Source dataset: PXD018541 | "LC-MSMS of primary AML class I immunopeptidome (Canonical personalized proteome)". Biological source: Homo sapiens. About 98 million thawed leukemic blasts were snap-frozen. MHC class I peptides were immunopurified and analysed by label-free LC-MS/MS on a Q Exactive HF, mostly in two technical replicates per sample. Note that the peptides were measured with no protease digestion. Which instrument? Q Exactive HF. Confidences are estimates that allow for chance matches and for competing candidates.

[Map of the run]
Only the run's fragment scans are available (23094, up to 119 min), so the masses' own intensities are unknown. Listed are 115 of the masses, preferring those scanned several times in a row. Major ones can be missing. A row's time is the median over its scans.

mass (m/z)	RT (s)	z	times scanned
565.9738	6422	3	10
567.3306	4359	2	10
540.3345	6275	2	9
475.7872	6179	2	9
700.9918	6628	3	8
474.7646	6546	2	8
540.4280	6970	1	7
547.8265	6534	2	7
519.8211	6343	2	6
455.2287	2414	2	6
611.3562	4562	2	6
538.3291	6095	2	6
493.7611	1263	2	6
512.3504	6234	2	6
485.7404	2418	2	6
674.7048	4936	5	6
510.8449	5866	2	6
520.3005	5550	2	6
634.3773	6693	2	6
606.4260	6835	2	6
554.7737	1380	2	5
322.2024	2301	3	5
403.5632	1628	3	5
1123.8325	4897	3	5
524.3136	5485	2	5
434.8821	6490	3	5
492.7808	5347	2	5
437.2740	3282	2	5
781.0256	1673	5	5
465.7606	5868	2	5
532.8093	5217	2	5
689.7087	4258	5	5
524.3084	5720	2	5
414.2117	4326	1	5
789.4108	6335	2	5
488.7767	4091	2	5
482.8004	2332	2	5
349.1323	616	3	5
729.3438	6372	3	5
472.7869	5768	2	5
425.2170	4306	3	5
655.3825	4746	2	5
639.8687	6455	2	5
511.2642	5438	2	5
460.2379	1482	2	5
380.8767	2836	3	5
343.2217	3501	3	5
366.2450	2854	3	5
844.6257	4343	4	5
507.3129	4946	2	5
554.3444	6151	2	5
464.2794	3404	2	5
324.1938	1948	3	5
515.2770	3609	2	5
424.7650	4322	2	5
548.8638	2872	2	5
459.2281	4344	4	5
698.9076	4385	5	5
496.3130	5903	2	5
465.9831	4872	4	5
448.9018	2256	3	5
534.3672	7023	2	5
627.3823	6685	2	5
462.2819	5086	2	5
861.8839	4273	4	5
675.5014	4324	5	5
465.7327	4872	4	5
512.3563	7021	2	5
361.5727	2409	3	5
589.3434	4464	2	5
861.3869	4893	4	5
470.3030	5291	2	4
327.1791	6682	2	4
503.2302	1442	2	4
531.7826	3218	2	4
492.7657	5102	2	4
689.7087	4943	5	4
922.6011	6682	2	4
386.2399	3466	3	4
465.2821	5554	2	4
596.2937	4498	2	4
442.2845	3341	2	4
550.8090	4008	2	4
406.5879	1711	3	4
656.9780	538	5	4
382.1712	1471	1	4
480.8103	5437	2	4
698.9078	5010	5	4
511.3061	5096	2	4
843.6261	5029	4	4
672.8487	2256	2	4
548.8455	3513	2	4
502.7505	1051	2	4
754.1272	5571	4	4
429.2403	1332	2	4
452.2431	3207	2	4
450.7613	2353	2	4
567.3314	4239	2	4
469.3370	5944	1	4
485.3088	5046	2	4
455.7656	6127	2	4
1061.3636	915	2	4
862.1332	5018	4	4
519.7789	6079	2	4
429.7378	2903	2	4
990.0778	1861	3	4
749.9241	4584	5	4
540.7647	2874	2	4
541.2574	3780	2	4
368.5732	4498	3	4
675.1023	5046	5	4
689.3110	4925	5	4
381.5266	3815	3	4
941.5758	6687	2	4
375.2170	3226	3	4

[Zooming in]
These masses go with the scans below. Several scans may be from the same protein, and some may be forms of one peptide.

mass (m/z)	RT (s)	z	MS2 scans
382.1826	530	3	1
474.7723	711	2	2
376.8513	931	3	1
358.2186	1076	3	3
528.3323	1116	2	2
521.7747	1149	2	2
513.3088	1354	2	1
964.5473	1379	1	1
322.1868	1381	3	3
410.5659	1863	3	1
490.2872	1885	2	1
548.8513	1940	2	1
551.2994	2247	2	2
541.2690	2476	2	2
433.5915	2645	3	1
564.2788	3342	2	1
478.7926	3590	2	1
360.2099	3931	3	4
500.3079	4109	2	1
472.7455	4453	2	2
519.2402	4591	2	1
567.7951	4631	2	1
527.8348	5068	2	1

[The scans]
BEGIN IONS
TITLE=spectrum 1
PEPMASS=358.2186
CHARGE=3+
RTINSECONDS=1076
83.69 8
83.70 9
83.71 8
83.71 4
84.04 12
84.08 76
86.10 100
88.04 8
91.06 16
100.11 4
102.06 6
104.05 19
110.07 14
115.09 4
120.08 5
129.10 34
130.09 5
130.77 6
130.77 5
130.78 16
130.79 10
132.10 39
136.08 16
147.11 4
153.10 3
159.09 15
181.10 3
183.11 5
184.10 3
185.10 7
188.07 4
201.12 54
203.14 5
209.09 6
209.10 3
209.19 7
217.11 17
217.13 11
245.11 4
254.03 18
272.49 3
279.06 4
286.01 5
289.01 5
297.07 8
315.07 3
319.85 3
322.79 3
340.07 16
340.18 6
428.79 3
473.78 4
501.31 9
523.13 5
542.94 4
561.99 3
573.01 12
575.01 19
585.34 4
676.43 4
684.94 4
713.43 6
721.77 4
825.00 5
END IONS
Assignments: none made
Proposed peptide: no confident match

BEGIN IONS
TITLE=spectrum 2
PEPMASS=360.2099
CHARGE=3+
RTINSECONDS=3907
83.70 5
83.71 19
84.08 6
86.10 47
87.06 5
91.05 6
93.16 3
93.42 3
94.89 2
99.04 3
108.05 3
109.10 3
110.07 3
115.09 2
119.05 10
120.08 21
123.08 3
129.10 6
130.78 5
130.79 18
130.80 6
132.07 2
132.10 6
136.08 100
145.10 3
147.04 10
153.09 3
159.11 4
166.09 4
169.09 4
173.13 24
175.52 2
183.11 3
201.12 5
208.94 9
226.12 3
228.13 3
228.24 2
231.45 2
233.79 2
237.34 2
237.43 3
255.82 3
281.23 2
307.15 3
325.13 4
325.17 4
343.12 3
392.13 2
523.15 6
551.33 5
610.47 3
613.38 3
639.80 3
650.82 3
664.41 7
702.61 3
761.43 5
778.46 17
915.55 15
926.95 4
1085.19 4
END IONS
Assignments: none made
Proposed peptide: no confident match

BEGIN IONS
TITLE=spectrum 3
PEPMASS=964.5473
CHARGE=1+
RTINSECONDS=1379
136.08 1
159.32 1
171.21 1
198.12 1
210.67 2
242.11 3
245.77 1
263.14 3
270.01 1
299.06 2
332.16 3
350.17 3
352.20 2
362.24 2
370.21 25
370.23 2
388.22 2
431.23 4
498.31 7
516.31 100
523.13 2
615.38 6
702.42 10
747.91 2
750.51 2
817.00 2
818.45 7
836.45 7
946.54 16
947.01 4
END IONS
Assignments: Imm-Y 136.08 | PGS internal 242.11 | b(2) 263.14 | b(3) 350.17 | y(3) 362.24 | PGSK internal 370.21 | b(4)-H2O 431.23 | y(5)-H2O 498.31 | y(5) 516.31 | y(6) 615.38 | y(7) 702.42 | b(8) 818.45 | parent-H2O 946.54
Proposed peptide: YVSVPGSKK, probability 0.99
From: Thioredoxin-interacting protein (TXNIP, Q9H3M7)

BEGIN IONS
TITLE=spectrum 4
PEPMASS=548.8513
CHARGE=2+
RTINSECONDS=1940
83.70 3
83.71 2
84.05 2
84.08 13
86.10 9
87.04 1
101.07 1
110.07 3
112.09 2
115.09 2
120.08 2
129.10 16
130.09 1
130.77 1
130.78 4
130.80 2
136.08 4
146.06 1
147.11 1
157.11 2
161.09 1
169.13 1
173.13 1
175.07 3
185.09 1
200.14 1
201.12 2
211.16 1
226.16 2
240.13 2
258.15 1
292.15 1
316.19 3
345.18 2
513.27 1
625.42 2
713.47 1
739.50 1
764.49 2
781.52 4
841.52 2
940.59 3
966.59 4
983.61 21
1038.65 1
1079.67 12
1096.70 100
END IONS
Assignments: Imm-Q-NH3 84.05 | Imm-K-NH3 84.08 | Imm-L/I 86.10 | Imm-Q 101.07 | Imm-R-NH3 112.09 | y(2)-H2O 201.12 | y(3) 316.19 | b(5) 625.42 | y(6) 713.47 | b(6)-NH3 764.49 | b(6) 781.52 | y(7) 841.52 | y(8) 940.59 | parent 1096.70
Proposed peptide: RVQKIRPSI, probability 0.90
From: Thioredoxin-interacting protein (TXNIP, Q9H3M7)

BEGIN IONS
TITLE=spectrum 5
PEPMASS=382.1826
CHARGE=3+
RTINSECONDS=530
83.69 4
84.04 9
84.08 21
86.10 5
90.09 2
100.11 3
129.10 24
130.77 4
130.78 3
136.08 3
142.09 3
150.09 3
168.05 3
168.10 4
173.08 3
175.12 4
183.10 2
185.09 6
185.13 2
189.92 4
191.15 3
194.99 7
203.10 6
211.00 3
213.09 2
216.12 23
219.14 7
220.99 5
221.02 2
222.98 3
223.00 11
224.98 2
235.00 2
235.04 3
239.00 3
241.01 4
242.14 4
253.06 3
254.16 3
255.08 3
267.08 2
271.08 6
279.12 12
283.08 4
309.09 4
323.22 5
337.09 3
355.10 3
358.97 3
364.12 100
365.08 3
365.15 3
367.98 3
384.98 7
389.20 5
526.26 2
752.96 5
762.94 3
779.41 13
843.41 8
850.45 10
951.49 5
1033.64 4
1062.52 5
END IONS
Assignments: Imm-E-H2O 84.04 | y(1) 175.12 | a(2) 203.10 | b(2)-H2O 213.09 | y(3)-CH4SO 389.20 | y(4)-CH4SO 526.26 | y(6)-CH4SO 779.41 | y(6) 843.41 | y(7)-CH4SO 850.45 | y(8)-CH4SO 951.49
Proposed peptide: ETAPRHM(ox)MR, probability 0.40 / ETAPRHMM(ox)R, probability 0.35
Localization is not certain.
From: YLP motif-containing protein 1 (YLPM1, P49750), if the peptide is right

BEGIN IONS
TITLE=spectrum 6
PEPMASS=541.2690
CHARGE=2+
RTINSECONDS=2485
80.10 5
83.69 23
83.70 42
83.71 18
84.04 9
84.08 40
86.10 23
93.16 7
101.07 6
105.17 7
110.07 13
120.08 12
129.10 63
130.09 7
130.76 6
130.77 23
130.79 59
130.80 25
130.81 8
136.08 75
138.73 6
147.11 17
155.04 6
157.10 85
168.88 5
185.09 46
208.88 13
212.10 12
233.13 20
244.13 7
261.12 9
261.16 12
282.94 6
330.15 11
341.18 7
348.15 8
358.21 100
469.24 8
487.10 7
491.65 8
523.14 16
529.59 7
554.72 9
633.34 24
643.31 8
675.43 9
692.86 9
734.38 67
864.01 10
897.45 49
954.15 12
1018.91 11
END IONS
Assignments: Imm-Q-NH3 84.04 | Imm-K-NH3 84.08 | Imm-Q 101.07 | Imm-F 120.08 | y(1)-H2O 129.10 | y(1)-NH3 130.09 | Imm-Y 136.08 | y(1) 147.11 | a(2) 157.10 | b(2) 185.09 | PN internal 212.10 | PY-CO internal 233.13 | y(2)-NH3 244.13 | PY internal 261.12 | y(2) 261.16 | b(3)-H2O 330.15 | y(3)-NH3 341.18 | b(3) 348.15 | y(3) 358.21 | y(4)-NH3 469.24 | y(5) 633.34 | y(6) 734.38 | y(7) 897.45
Proposed peptide: SPYTFQPNK, probability 0.99
From: RNA-binding motif, single-stranded-interacting protein 1 (RBMS1, P29558)

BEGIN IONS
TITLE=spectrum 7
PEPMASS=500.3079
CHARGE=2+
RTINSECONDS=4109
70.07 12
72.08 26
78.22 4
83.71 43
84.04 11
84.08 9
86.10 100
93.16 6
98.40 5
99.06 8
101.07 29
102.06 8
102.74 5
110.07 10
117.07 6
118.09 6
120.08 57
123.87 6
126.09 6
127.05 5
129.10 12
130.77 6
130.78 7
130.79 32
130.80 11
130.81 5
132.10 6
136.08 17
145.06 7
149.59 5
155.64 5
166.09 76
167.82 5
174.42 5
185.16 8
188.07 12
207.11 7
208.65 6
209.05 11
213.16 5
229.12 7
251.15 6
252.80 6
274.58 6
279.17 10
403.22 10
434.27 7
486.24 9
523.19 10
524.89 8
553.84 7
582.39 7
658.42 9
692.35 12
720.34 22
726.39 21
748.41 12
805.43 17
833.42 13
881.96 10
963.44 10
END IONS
Assignments: none made
Proposed peptide: no reliable match

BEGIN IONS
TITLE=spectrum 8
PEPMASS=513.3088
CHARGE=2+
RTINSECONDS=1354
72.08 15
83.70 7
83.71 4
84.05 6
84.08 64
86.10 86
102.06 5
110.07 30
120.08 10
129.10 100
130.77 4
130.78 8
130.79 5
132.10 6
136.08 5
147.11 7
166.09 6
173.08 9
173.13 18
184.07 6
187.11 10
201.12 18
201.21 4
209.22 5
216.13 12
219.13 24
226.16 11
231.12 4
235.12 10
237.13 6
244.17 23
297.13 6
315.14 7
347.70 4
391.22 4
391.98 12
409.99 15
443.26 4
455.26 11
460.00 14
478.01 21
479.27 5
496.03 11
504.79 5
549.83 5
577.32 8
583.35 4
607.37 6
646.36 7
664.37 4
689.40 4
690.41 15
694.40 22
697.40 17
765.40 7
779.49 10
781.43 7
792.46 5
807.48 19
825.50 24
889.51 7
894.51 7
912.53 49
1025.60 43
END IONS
Assignments: Imm-V 72.08 | Imm-K-NH3 84.08 | Imm-L/I 86.10 | Imm-H 110.07 | y(1) 132.10 | a(2) 173.13 | b(2) 201.12 | y(2) 219.13 | b(4) 443.26 | y(4) 455.26 | NKHV internal 479.27 | y(5) 583.35 | b(6)-H2O 690.41 | y(6) 697.40 | a(7) 779.49 | b(7) 807.48 | y(7) 825.50 | b(8) 894.51 | y(8) 912.53
Proposed peptide: ISKNKHVSL, probability 0.99
From: DNA dC->dU-editing enzyme APOBEC-3G (APOBEC3G, Q9HC16)

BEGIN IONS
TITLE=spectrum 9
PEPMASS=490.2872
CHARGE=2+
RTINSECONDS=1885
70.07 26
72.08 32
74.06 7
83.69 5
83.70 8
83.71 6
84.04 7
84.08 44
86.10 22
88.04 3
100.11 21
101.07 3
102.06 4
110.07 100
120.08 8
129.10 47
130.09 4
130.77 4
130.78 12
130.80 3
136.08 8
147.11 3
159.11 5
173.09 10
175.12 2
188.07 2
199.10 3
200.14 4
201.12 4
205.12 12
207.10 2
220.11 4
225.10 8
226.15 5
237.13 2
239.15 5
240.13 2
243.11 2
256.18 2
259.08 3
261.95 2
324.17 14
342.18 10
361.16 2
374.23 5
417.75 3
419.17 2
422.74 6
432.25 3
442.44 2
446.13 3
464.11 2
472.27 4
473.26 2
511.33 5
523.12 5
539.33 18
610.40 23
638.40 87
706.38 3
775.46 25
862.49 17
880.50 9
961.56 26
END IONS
Assignments: Imm-P 70.07 | Imm-V 72.08 | Imm-H 110.07 | y(2) 205.12 | HS internal 225.10 | VH internal 237.13 | b(2)-NH3 239.15 | b(2) 256.18 | y(3)-H2O 324.17 | y(3) 342.18 | b(8)-H2O 2+ 422.74 | a(5) 511.33 | b(5) 539.33 | a(6) 610.40 | b(6) 638.40 | y(7)-H2O 706.38 | b(7) 775.46 | b(8) 862.49 | y(8) 880.50
Proposed peptide: VRSPVVHSV, probability 0.99
From: Adhesion G-protein coupled receptor G5 (ADGRG5, Q8IZF4)

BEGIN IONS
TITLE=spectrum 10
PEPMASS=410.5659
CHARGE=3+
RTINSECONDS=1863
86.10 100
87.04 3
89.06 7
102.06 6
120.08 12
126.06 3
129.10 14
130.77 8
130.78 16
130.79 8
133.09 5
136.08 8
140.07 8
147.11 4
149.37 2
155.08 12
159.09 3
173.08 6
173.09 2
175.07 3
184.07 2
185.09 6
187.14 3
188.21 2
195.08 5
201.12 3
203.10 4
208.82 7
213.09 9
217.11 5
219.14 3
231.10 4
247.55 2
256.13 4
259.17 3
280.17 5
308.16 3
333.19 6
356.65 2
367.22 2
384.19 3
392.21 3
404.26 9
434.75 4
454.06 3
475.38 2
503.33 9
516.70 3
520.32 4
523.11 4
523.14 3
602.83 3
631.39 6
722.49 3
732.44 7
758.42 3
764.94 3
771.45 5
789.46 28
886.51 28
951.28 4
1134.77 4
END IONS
Assignments: Imm-L/I 86.10 | a(1) 102.06 | y(1)-H2O 129.10 | y(1) 147.11 | PG internal 155.08 | VT internal 201.12 | a(2) 203.10 | b(2)-H2O 213.09 | b(2) 231.10 | PGT internal 256.13 | PGTQ internal 384.19 | y(3) 404.26 | y(8)-H2O 2+ 434.75 | y(4) 503.33 | y(5) 631.39 | y(6) 732.44 | y(7)-H2O 771.45 | y(7) 789.46 | y(8) 886.51
Proposed peptide: ETLPGTQVTRK, probability 0.99
From: TPR and ankyrin repeat-containing protein 1 (TRANK1, O15050)

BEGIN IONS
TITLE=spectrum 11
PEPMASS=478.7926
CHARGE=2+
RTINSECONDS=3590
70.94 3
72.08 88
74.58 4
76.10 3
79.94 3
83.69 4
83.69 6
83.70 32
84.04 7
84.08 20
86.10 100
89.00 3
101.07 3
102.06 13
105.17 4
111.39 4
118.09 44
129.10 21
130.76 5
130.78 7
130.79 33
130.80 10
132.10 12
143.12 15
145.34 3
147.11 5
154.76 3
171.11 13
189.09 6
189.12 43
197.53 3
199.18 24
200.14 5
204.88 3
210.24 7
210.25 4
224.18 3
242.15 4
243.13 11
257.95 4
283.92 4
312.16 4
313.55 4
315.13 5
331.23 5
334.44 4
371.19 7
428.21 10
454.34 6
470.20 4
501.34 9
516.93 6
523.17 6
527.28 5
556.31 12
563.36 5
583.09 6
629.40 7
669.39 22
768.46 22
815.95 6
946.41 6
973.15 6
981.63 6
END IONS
Assignments: Imm-V 72.08 | Imm-E-H2O 84.04 | Imm-K-NH3 84.08 | Imm-L/I 86.10 | Imm-E 102.06 | y(1) 118.09 | y(2)-H2O 171.11 | y(2) 189.12 | b(2)-H2O 224.18 | NEA internal 315.13 | INEA internal 428.21 | b(5) 556.31 | b(6) 669.39 | b(7) 768.46
Proposed peptide: KINEAIVAV, probability 0.80

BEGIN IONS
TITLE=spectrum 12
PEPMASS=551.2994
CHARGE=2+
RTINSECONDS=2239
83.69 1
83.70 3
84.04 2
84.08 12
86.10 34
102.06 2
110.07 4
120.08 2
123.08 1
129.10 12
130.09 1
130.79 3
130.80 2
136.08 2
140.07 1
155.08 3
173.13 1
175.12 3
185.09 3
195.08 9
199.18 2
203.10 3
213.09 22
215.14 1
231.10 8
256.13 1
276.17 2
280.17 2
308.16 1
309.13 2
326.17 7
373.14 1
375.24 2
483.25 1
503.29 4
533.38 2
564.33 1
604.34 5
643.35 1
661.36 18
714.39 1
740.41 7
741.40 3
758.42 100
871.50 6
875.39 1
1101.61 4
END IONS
Compared with scan 10, this peptide measures about 128.09 Da lighter. The peaks in common include that scan's b(2). Moved by the same mass: scan 10's y(3) to 276.17 (y(2) here), y(4) to 375.24 (y(3) here), y(5) to 503.29 (y(4) here), y(6) to 604.34 (y(5) here), y(7) to 661.36 (y(6) here).
Assignments: Imm-E-H2O 84.04 | Imm-L/I 86.10 | a(1) 102.06 | PG internal 155.08 | y(1) 175.12 | a(2) 203.10 | b(2)-H2O 213.09 | TL internal 215.14 | b(2) 231.10 | PGT internal 256.13 | y(2) 276.17 | b(3)-H2O 326.17 | y(3) 375.24 | PGTQV internal 483.25 | y(4) 503.29 | y(5) 604.34 | y(6)-H2O 643.35 | y(6) 661.36 | y(7)-H2O 740.41 | y(7)-NH3 741.40 | y(7) 758.42 | y(8) 871.50
Proposed peptide: ETLPGTQVTR, probability 0.99
From: TPR and ankyrin repeat-containing protein 1 (TRANK1, O15050)

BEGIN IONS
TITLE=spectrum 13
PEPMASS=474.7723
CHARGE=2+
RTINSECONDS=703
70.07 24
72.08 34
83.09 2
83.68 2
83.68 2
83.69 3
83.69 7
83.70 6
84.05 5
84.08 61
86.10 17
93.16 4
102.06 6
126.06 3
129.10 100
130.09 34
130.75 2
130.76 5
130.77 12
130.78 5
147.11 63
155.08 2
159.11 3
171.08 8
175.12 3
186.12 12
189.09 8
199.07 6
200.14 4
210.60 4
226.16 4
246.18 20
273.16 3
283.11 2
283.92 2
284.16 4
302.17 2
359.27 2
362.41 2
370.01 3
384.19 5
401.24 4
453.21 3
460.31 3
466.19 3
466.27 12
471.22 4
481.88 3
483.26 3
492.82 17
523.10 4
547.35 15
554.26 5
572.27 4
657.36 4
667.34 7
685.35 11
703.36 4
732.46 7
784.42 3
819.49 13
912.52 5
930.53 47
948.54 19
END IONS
Assignments: Imm-V 72.08 | Imm-E-H2O 84.05 | Imm-K-NH3 84.08 | Imm-L/I 86.10 | a(1) 102.06 | y(1)-H2O 129.10 | y(1)-NH3 130.09 | y(1) 147.11 | a(2) 189.09 | b(2)-H2O 199.07 | y(2) 246.18 | SGK internal 273.16 | STI-H2O internal 284.16 | STI internal 302.17 | y(3) 359.27 | b(4)-H2O 384.19 | y(8)-H2O 2+ 401.24 | y(4) 460.31 | b(5)-H2O 471.22 | y(5) 547.35 | b(6)-H2O 572.27 | b(7)-H2O 685.35 | b(7) 703.36 | y(7) 732.46 | b(8)-H2O 784.42 | y(8) 819.49 | parent 948.54
Proposed peptide: ESGKSTIVK, probability 0.99
From: Guanine nucleotide-binding protein G(i) subunit alpha-1 (GNAI1, P63096) (or a close relative)

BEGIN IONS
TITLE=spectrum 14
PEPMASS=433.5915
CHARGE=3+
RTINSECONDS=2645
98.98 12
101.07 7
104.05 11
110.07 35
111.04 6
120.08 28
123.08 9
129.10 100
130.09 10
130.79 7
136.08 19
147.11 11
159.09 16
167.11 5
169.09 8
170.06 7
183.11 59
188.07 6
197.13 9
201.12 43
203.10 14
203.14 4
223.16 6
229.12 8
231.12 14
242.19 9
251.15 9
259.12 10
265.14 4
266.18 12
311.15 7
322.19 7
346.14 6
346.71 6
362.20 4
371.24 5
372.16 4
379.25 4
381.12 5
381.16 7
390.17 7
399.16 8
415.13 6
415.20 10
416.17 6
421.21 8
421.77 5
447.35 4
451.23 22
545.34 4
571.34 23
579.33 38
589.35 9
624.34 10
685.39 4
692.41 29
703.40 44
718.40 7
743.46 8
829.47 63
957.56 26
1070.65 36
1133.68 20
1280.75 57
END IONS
Assignments: Imm-H 110.07 | Imm-F 120.08 | a(2) 201.12 | HL-CO internal 223.16 | b(2) 229.12 | LK internal 242.19 | HL internal 251.15 | y(2) 322.19 | y(5) 2+ 346.71 | LKH internal 379.25 | y(3) 451.23 | y(4) 579.33 | b(5)-H2O 589.35 | y(5) 692.41 | y(6) 829.47 | y(7) 957.56 | y(8) 1070.65 | b(9) 1133.68
Proposed peptide: EVLKHLKERF, probability 0.99
From: Anaphase-promoting complex subunit 5 (ANAPC5, Q9UJX4)

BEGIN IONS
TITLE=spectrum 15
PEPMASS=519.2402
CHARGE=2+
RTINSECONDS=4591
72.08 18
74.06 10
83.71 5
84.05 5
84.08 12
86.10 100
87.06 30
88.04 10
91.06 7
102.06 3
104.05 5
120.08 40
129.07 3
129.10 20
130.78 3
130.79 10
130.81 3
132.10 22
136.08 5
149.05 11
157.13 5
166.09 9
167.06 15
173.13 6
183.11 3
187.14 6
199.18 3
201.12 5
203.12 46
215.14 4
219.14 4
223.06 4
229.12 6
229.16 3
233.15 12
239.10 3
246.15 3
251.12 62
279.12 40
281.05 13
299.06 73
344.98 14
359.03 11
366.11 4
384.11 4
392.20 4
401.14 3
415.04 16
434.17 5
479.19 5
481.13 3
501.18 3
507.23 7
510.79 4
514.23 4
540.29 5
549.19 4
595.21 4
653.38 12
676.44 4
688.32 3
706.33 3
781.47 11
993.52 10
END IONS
Assignments: Imm-L/I 86.10 | Imm-N 87.06 | Imm-D 88.04 | Imm-M 104.05 | Imm-F 120.08 | y(1) 132.10 | y(2)-NH3 229.12 | y(2) 246.15 | a(2) 251.12 | b(2) 279.12 | b(3) 392.20 | DGNN internal 401.14 | b(4) 507.23 | y(5)-NH3 514.23
Proposed peptide: FMLDGNNNL, probability 0.99
From: E3 ubiquitin-protein ligase Praja-1 (PJA1, Q8NG27) (or a close relative)

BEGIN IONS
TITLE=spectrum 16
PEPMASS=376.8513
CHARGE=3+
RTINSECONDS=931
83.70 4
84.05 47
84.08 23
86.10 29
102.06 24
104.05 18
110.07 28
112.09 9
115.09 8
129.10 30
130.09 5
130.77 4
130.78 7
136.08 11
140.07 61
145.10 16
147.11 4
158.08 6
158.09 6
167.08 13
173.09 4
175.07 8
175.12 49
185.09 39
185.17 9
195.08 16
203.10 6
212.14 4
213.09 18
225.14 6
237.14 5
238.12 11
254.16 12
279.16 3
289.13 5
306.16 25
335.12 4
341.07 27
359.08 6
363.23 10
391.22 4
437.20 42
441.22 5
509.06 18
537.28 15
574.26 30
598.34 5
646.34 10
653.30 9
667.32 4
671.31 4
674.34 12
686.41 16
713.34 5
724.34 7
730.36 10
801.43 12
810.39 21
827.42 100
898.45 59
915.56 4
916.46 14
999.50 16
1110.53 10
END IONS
Assignments: Imm-E-H2O 84.05 | a(1) 102.06 | Imm-M 104.05 | Imm-H 110.07 | Imm-R-NH3 112.09 | TA-CO internal 145.10 | y(1)-NH3 158.09 | TA internal 173.09 | y(1) 175.12 | a(2) 203.10 | b(2)-H2O 213.09 | PR internal 254.16 | y(2)-NH3 289.13 | y(2) 306.16 | PRH internal 391.22 | y(3) 437.20 | y(7)-NH3 2+ 441.22 | b(5)-H2O 537.28 | y(4) 574.26 | PRHMM internal 653.30 | b(6)-H2O 674.34 | y(5)-NH3 713.34 | y(5) 730.36 | y(6)-NH3 810.39 | y(6) 827.42 | y(7) 898.45 | y(8) 999.50
Proposed peptide: ETAPRHMMR, probability 0.99
From: YLP motif-containing protein 1 (YLPM1, P49750)

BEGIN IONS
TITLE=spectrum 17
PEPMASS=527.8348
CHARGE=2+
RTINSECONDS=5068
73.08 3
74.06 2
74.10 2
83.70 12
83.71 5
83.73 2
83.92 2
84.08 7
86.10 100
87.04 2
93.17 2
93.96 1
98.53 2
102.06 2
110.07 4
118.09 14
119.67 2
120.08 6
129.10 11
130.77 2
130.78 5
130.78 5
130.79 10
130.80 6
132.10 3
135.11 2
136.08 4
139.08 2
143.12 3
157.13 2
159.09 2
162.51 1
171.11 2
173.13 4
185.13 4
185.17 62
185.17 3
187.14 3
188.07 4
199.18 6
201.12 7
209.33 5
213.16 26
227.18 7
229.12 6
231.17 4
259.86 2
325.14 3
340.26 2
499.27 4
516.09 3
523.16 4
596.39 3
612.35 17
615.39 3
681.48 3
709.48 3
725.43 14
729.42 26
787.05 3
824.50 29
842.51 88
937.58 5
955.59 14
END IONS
Assignments: Imm-L/I 86.10 | y(1) 118.09 | a(2) 185.17 | LI-CO internal 199.18 | ID-CO internal 201.12 | b(2) 213.16 | LI internal 227.18 | ID internal 229.12 | y(2) 231.17 | NRID internal 499.27 | b(5) 596.39 | y(5) 615.39 | a(6) 681.48 | b(6) 709.48 | y(6) 729.42 | b(7) 824.50 | y(7) 842.51 | b(8) 937.58 | y(8) 955.59
Proposed peptide: VLINRIDLV, probability 0.99
From: Chromodomain-helicase-DNA-binding protein 8 (CHD8, Q9HCK8)

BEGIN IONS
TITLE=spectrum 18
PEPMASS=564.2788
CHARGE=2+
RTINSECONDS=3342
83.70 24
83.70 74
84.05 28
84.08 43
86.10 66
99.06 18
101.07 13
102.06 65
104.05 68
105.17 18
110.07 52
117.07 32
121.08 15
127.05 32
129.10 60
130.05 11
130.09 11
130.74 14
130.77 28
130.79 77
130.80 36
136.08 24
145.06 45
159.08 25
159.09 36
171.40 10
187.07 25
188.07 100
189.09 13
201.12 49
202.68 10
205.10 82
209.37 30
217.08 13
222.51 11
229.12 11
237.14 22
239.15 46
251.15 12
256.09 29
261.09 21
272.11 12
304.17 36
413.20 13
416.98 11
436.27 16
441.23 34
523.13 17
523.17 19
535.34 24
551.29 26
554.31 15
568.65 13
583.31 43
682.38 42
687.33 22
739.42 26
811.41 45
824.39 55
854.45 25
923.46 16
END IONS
Assignments: Imm-E-H2O 84.05 | Imm-K-NH3 84.08 | Imm-L/I 86.10 | Imm-E 102.06 | Imm-H 110.07 | a(2) 117.07 | b(2)-H2O 127.05 | b(2) 145.06 | Imm-W 159.09 | y(1) 205.10 | b(3)-H2O 256.09 | y(2) 304.17 | GKIH internal 436.27 | y(3) 441.23 | y(4) 554.31 | b(7) 687.33 | y(6) 739.42 | b(8) 824.39 | y(7) 854.45 | b(9) 923.46
Proposed peptide: GSEDGKIHVW, probability 0.99
From: WD repeat-containing protein 82 (WDR82, Q6UXN9)

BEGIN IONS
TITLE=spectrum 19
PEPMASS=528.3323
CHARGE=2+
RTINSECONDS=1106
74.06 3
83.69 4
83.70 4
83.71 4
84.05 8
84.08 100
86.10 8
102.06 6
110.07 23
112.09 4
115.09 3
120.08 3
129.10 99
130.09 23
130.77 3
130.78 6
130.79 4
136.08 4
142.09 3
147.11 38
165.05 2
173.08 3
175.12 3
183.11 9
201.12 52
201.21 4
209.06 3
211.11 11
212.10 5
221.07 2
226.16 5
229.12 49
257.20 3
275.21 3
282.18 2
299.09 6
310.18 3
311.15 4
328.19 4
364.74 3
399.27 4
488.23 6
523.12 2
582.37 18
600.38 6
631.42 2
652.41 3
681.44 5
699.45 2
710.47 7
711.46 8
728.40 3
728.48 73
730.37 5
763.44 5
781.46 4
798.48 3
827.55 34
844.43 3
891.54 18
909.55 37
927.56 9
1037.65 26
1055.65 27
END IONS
Assignments: Imm-T 74.06 | Imm-E-H2O 84.05 | Imm-K-NH3 84.08 | a(1) 102.06 | Imm-R-NH3 112.09 | y(1)-H2O 129.10 | y(1)-NH3 130.09 | y(1) 147.11 | a(2) 201.12 | b(2)-H2O 211.11 | b(2) 229.12 | y(2)-H2O 257.20 | y(2) 275.21 | b(3)-H2O 310.18 | b(3) 328.19 | y(6) 2+ 364.74 | PRVTK internal 582.37 | y(5) 631.42 | y(6)-H2O 710.47 | y(6)-NH3 711.46 | y(6) 728.48 | b(7)-H2O 763.44 | b(7) 781.46 | y(7) 827.55 | b(8)-H2O 891.54 | b(8) 909.55 | parent 1055.65
Proposed peptide: EVVPRVTKK, probability 0.99
From: Transcription elongation factor SPT6 (SUPT6H, Q7KZ85)

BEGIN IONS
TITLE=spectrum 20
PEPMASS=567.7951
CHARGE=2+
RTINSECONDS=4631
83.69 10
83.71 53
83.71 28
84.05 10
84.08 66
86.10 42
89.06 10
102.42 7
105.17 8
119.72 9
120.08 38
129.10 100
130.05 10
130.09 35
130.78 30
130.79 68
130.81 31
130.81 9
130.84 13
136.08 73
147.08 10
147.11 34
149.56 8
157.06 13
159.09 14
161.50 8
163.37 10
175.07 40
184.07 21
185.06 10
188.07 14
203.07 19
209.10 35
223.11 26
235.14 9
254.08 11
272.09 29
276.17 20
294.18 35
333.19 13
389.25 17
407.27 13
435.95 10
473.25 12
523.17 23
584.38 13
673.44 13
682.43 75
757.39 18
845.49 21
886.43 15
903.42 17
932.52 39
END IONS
Assignments: Imm-K-NH3 84.08 | Imm-L/I 86.10 | Imm-F 120.08 | y(1)-H2O 129.10 | y(1)-NH3 130.09 | Imm-Y 136.08 | y(1) 147.11 | a(2) 175.07 | b(2)-H2O 185.06 | b(2) 203.07 | b(3)-H2O 272.09 | y(2)-H2O 276.17 | y(2) 294.18 | y(3)-H2O 389.25 | y(3) 407.27 | y(5) 682.43 | y(6) 845.49 | y(7) 932.52
Proposed peptide: DSSYFKIFK, probability 0.99
From: Dehydrogenase/reductase SDR family member 7 (DHRS7, Q9Y394)

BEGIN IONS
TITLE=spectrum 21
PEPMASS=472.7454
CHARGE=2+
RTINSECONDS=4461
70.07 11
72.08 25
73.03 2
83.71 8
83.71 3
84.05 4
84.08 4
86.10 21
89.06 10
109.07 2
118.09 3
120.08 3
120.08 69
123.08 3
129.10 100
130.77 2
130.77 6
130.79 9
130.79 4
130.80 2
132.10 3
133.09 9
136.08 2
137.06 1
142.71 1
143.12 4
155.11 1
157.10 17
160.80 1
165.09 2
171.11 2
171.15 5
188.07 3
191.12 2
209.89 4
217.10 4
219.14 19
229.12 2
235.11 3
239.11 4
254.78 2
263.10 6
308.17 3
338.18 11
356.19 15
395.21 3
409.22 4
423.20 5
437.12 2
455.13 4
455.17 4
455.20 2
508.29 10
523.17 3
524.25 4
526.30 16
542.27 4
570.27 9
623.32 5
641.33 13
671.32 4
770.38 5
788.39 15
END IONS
Assignments: Imm-V 72.08 | Imm-L/I 86.10 | y(1) 118.09 | Imm-F 120.08 | a(2) 129.10 | GL-CO internal 143.12 | b(2) 157.10 | GL internal 171.11 | y(2) 219.14 | FD-CO internal 235.11 | HT internal 239.11 | FD internal 263.10 | GLH internal 308.17 | y(3)-H2O 338.18 | y(3) 356.19 | GLHT internal 409.22 | DGLH internal 423.20 | y(5)-H2O 508.29 | y(5) 526.30 | y(6)-H2O 623.32 | y(6) 641.33 | y(7)-H2O 770.38 | y(7) 788.39
Proposed peptide: GVFDGLHTV, probability 0.99
From: Biotinidase (BTD, P43251)

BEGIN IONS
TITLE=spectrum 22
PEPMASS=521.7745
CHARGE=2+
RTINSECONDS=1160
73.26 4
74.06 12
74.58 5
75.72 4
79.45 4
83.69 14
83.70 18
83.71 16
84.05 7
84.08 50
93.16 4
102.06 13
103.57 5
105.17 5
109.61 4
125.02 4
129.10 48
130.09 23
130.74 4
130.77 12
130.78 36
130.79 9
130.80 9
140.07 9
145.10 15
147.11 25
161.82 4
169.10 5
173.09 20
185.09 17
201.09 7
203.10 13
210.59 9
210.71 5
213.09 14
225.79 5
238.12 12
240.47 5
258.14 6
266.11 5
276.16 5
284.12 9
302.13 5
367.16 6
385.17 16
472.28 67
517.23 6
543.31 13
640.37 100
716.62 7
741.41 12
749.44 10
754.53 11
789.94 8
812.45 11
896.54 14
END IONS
Assignments: Imm-T 74.06 | Imm-E-H2O 84.05 | Imm-K-NH3 84.08 | a(1) 102.06 | y(1)-H2O 129.10 | y(1)-NH3 130.09 | TA-CO internal 145.10 | y(1) 147.11 | PA internal 169.10 | TA internal 173.09 | a(2) 203.10 | b(2)-H2O 213.09 | y(2)-H2O 258.14 | y(2) 276.16 | b(3)-H2O 284.12 | b(3) 302.13 | b(4)-H2O 385.17 | y(4) 472.28 | y(5) 543.31 | y(6) 640.37 | y(7) 741.41 | y(8) 812.45
Proposed peptide: ETATPAPVEK, probability 0.99
From: Histone H1.5 (H1-5, P16401)

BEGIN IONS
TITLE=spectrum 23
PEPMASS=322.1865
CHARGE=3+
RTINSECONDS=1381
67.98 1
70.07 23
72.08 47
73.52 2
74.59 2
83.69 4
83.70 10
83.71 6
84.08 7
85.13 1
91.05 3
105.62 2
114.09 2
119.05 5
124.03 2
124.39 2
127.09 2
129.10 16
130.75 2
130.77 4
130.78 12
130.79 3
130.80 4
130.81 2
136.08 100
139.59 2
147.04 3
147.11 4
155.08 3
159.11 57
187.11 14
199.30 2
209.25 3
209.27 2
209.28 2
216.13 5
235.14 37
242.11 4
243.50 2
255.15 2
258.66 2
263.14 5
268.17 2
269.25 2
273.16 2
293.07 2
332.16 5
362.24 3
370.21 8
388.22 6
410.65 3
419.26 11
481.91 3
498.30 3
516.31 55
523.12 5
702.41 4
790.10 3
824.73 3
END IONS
The same neutral mass as scan 3, in a different charge state and at about the same time. Recurring here: that scan's b(2), y(3), y(5) and y(7).
Assignments: Imm-P 70.07 | Imm-V 72.08 | Imm-K-NH3 84.08 | PG-CO internal 127.09 | y(1)-H2O 129.10 | Imm-Y 136.08 | y(1) 147.11 | PG internal 155.08 | VS-CO internal 159.11 | VS internal 187.11 | SK internal 216.13 | a(2) 235.14 | PGS internal 242.11 | GSK-H2O internal 255.15 | y(5) 2+ 258.66 | b(2) 263.14 | GSK internal 273.16 | b(3)-H2O 332.16 | y(3) 362.24 | PGSK internal 370.21 | y(4) 419.26 | y(5)-H2O 498.30 | y(5) 516.31 | y(7) 702.41
Proposed peptide: YVSVPGSKK, probability 0.98
From: Thioredoxin-interacting protein (TXNIP, Q9H3M7)

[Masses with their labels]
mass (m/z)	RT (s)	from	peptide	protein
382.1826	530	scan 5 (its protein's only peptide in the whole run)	ETAPRHM(ox)MR (only a guess)	YLPM1, if the peptide is right (rests on one peptide)
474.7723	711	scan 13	ESGKSTIVK	GNAI1 (or a close relative)
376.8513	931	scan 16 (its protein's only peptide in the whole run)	ETAPRHMMR	YLPM1 (rests on one peptide)
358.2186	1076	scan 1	not assigned	-
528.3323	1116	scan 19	EVVPRVTKK	SUPT6H
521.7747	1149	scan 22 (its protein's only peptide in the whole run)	ETATPAPVEK	H1-5 (rests on one peptide)
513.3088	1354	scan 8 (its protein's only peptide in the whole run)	ISKNKHVSL	APOBEC3G (rests on one peptide)
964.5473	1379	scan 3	YVSVPGSKK	TXNIP
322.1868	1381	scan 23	YVSVPGSKK	TXNIP
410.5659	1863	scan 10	ETLPGTQVTRK	TRANK1
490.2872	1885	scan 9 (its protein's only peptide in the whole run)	VRSPVVHSV	ADGRG5 (rests on one peptide)
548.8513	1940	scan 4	RVQKIRPSI	TXNIP
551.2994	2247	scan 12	ETLPGTQVTR	TRANK1
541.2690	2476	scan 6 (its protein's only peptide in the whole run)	SPYTFQPNK	RBMS1 (rests on one peptide)
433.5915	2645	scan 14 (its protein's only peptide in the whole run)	EVLKHLKERF	ANAPC5 (rests on one peptide)
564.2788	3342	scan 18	GSEDGKIHVW	WDR82
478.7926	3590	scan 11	KINEAIVAV (uncertain)	-
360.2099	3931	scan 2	not assigned	-
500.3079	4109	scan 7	not assigned	-
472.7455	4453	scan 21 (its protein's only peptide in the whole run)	GVFDGLHTV	BTD (rests on one peptide)
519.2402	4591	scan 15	FMLDGNNNL	PJA1 (or a close relative)
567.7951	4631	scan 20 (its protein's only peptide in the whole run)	DSSYFKIFK	DHRS7 (rests on one peptide)
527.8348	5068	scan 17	VLINRIDLV	CHD8

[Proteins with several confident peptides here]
- Scans 3, 4 and 23: 2 peptides of Thioredoxin-interacting protein (TXNIP, Q9H3M7). These scans cover residues 256-264 and 279-287 of its 391 residues.
- Scans 10 and 12: 2 peptides of TPR and ankyrin repeat-containing protein 1 (TRANK1, O15050). These scans cover residues 664-674 of its 2925 residues.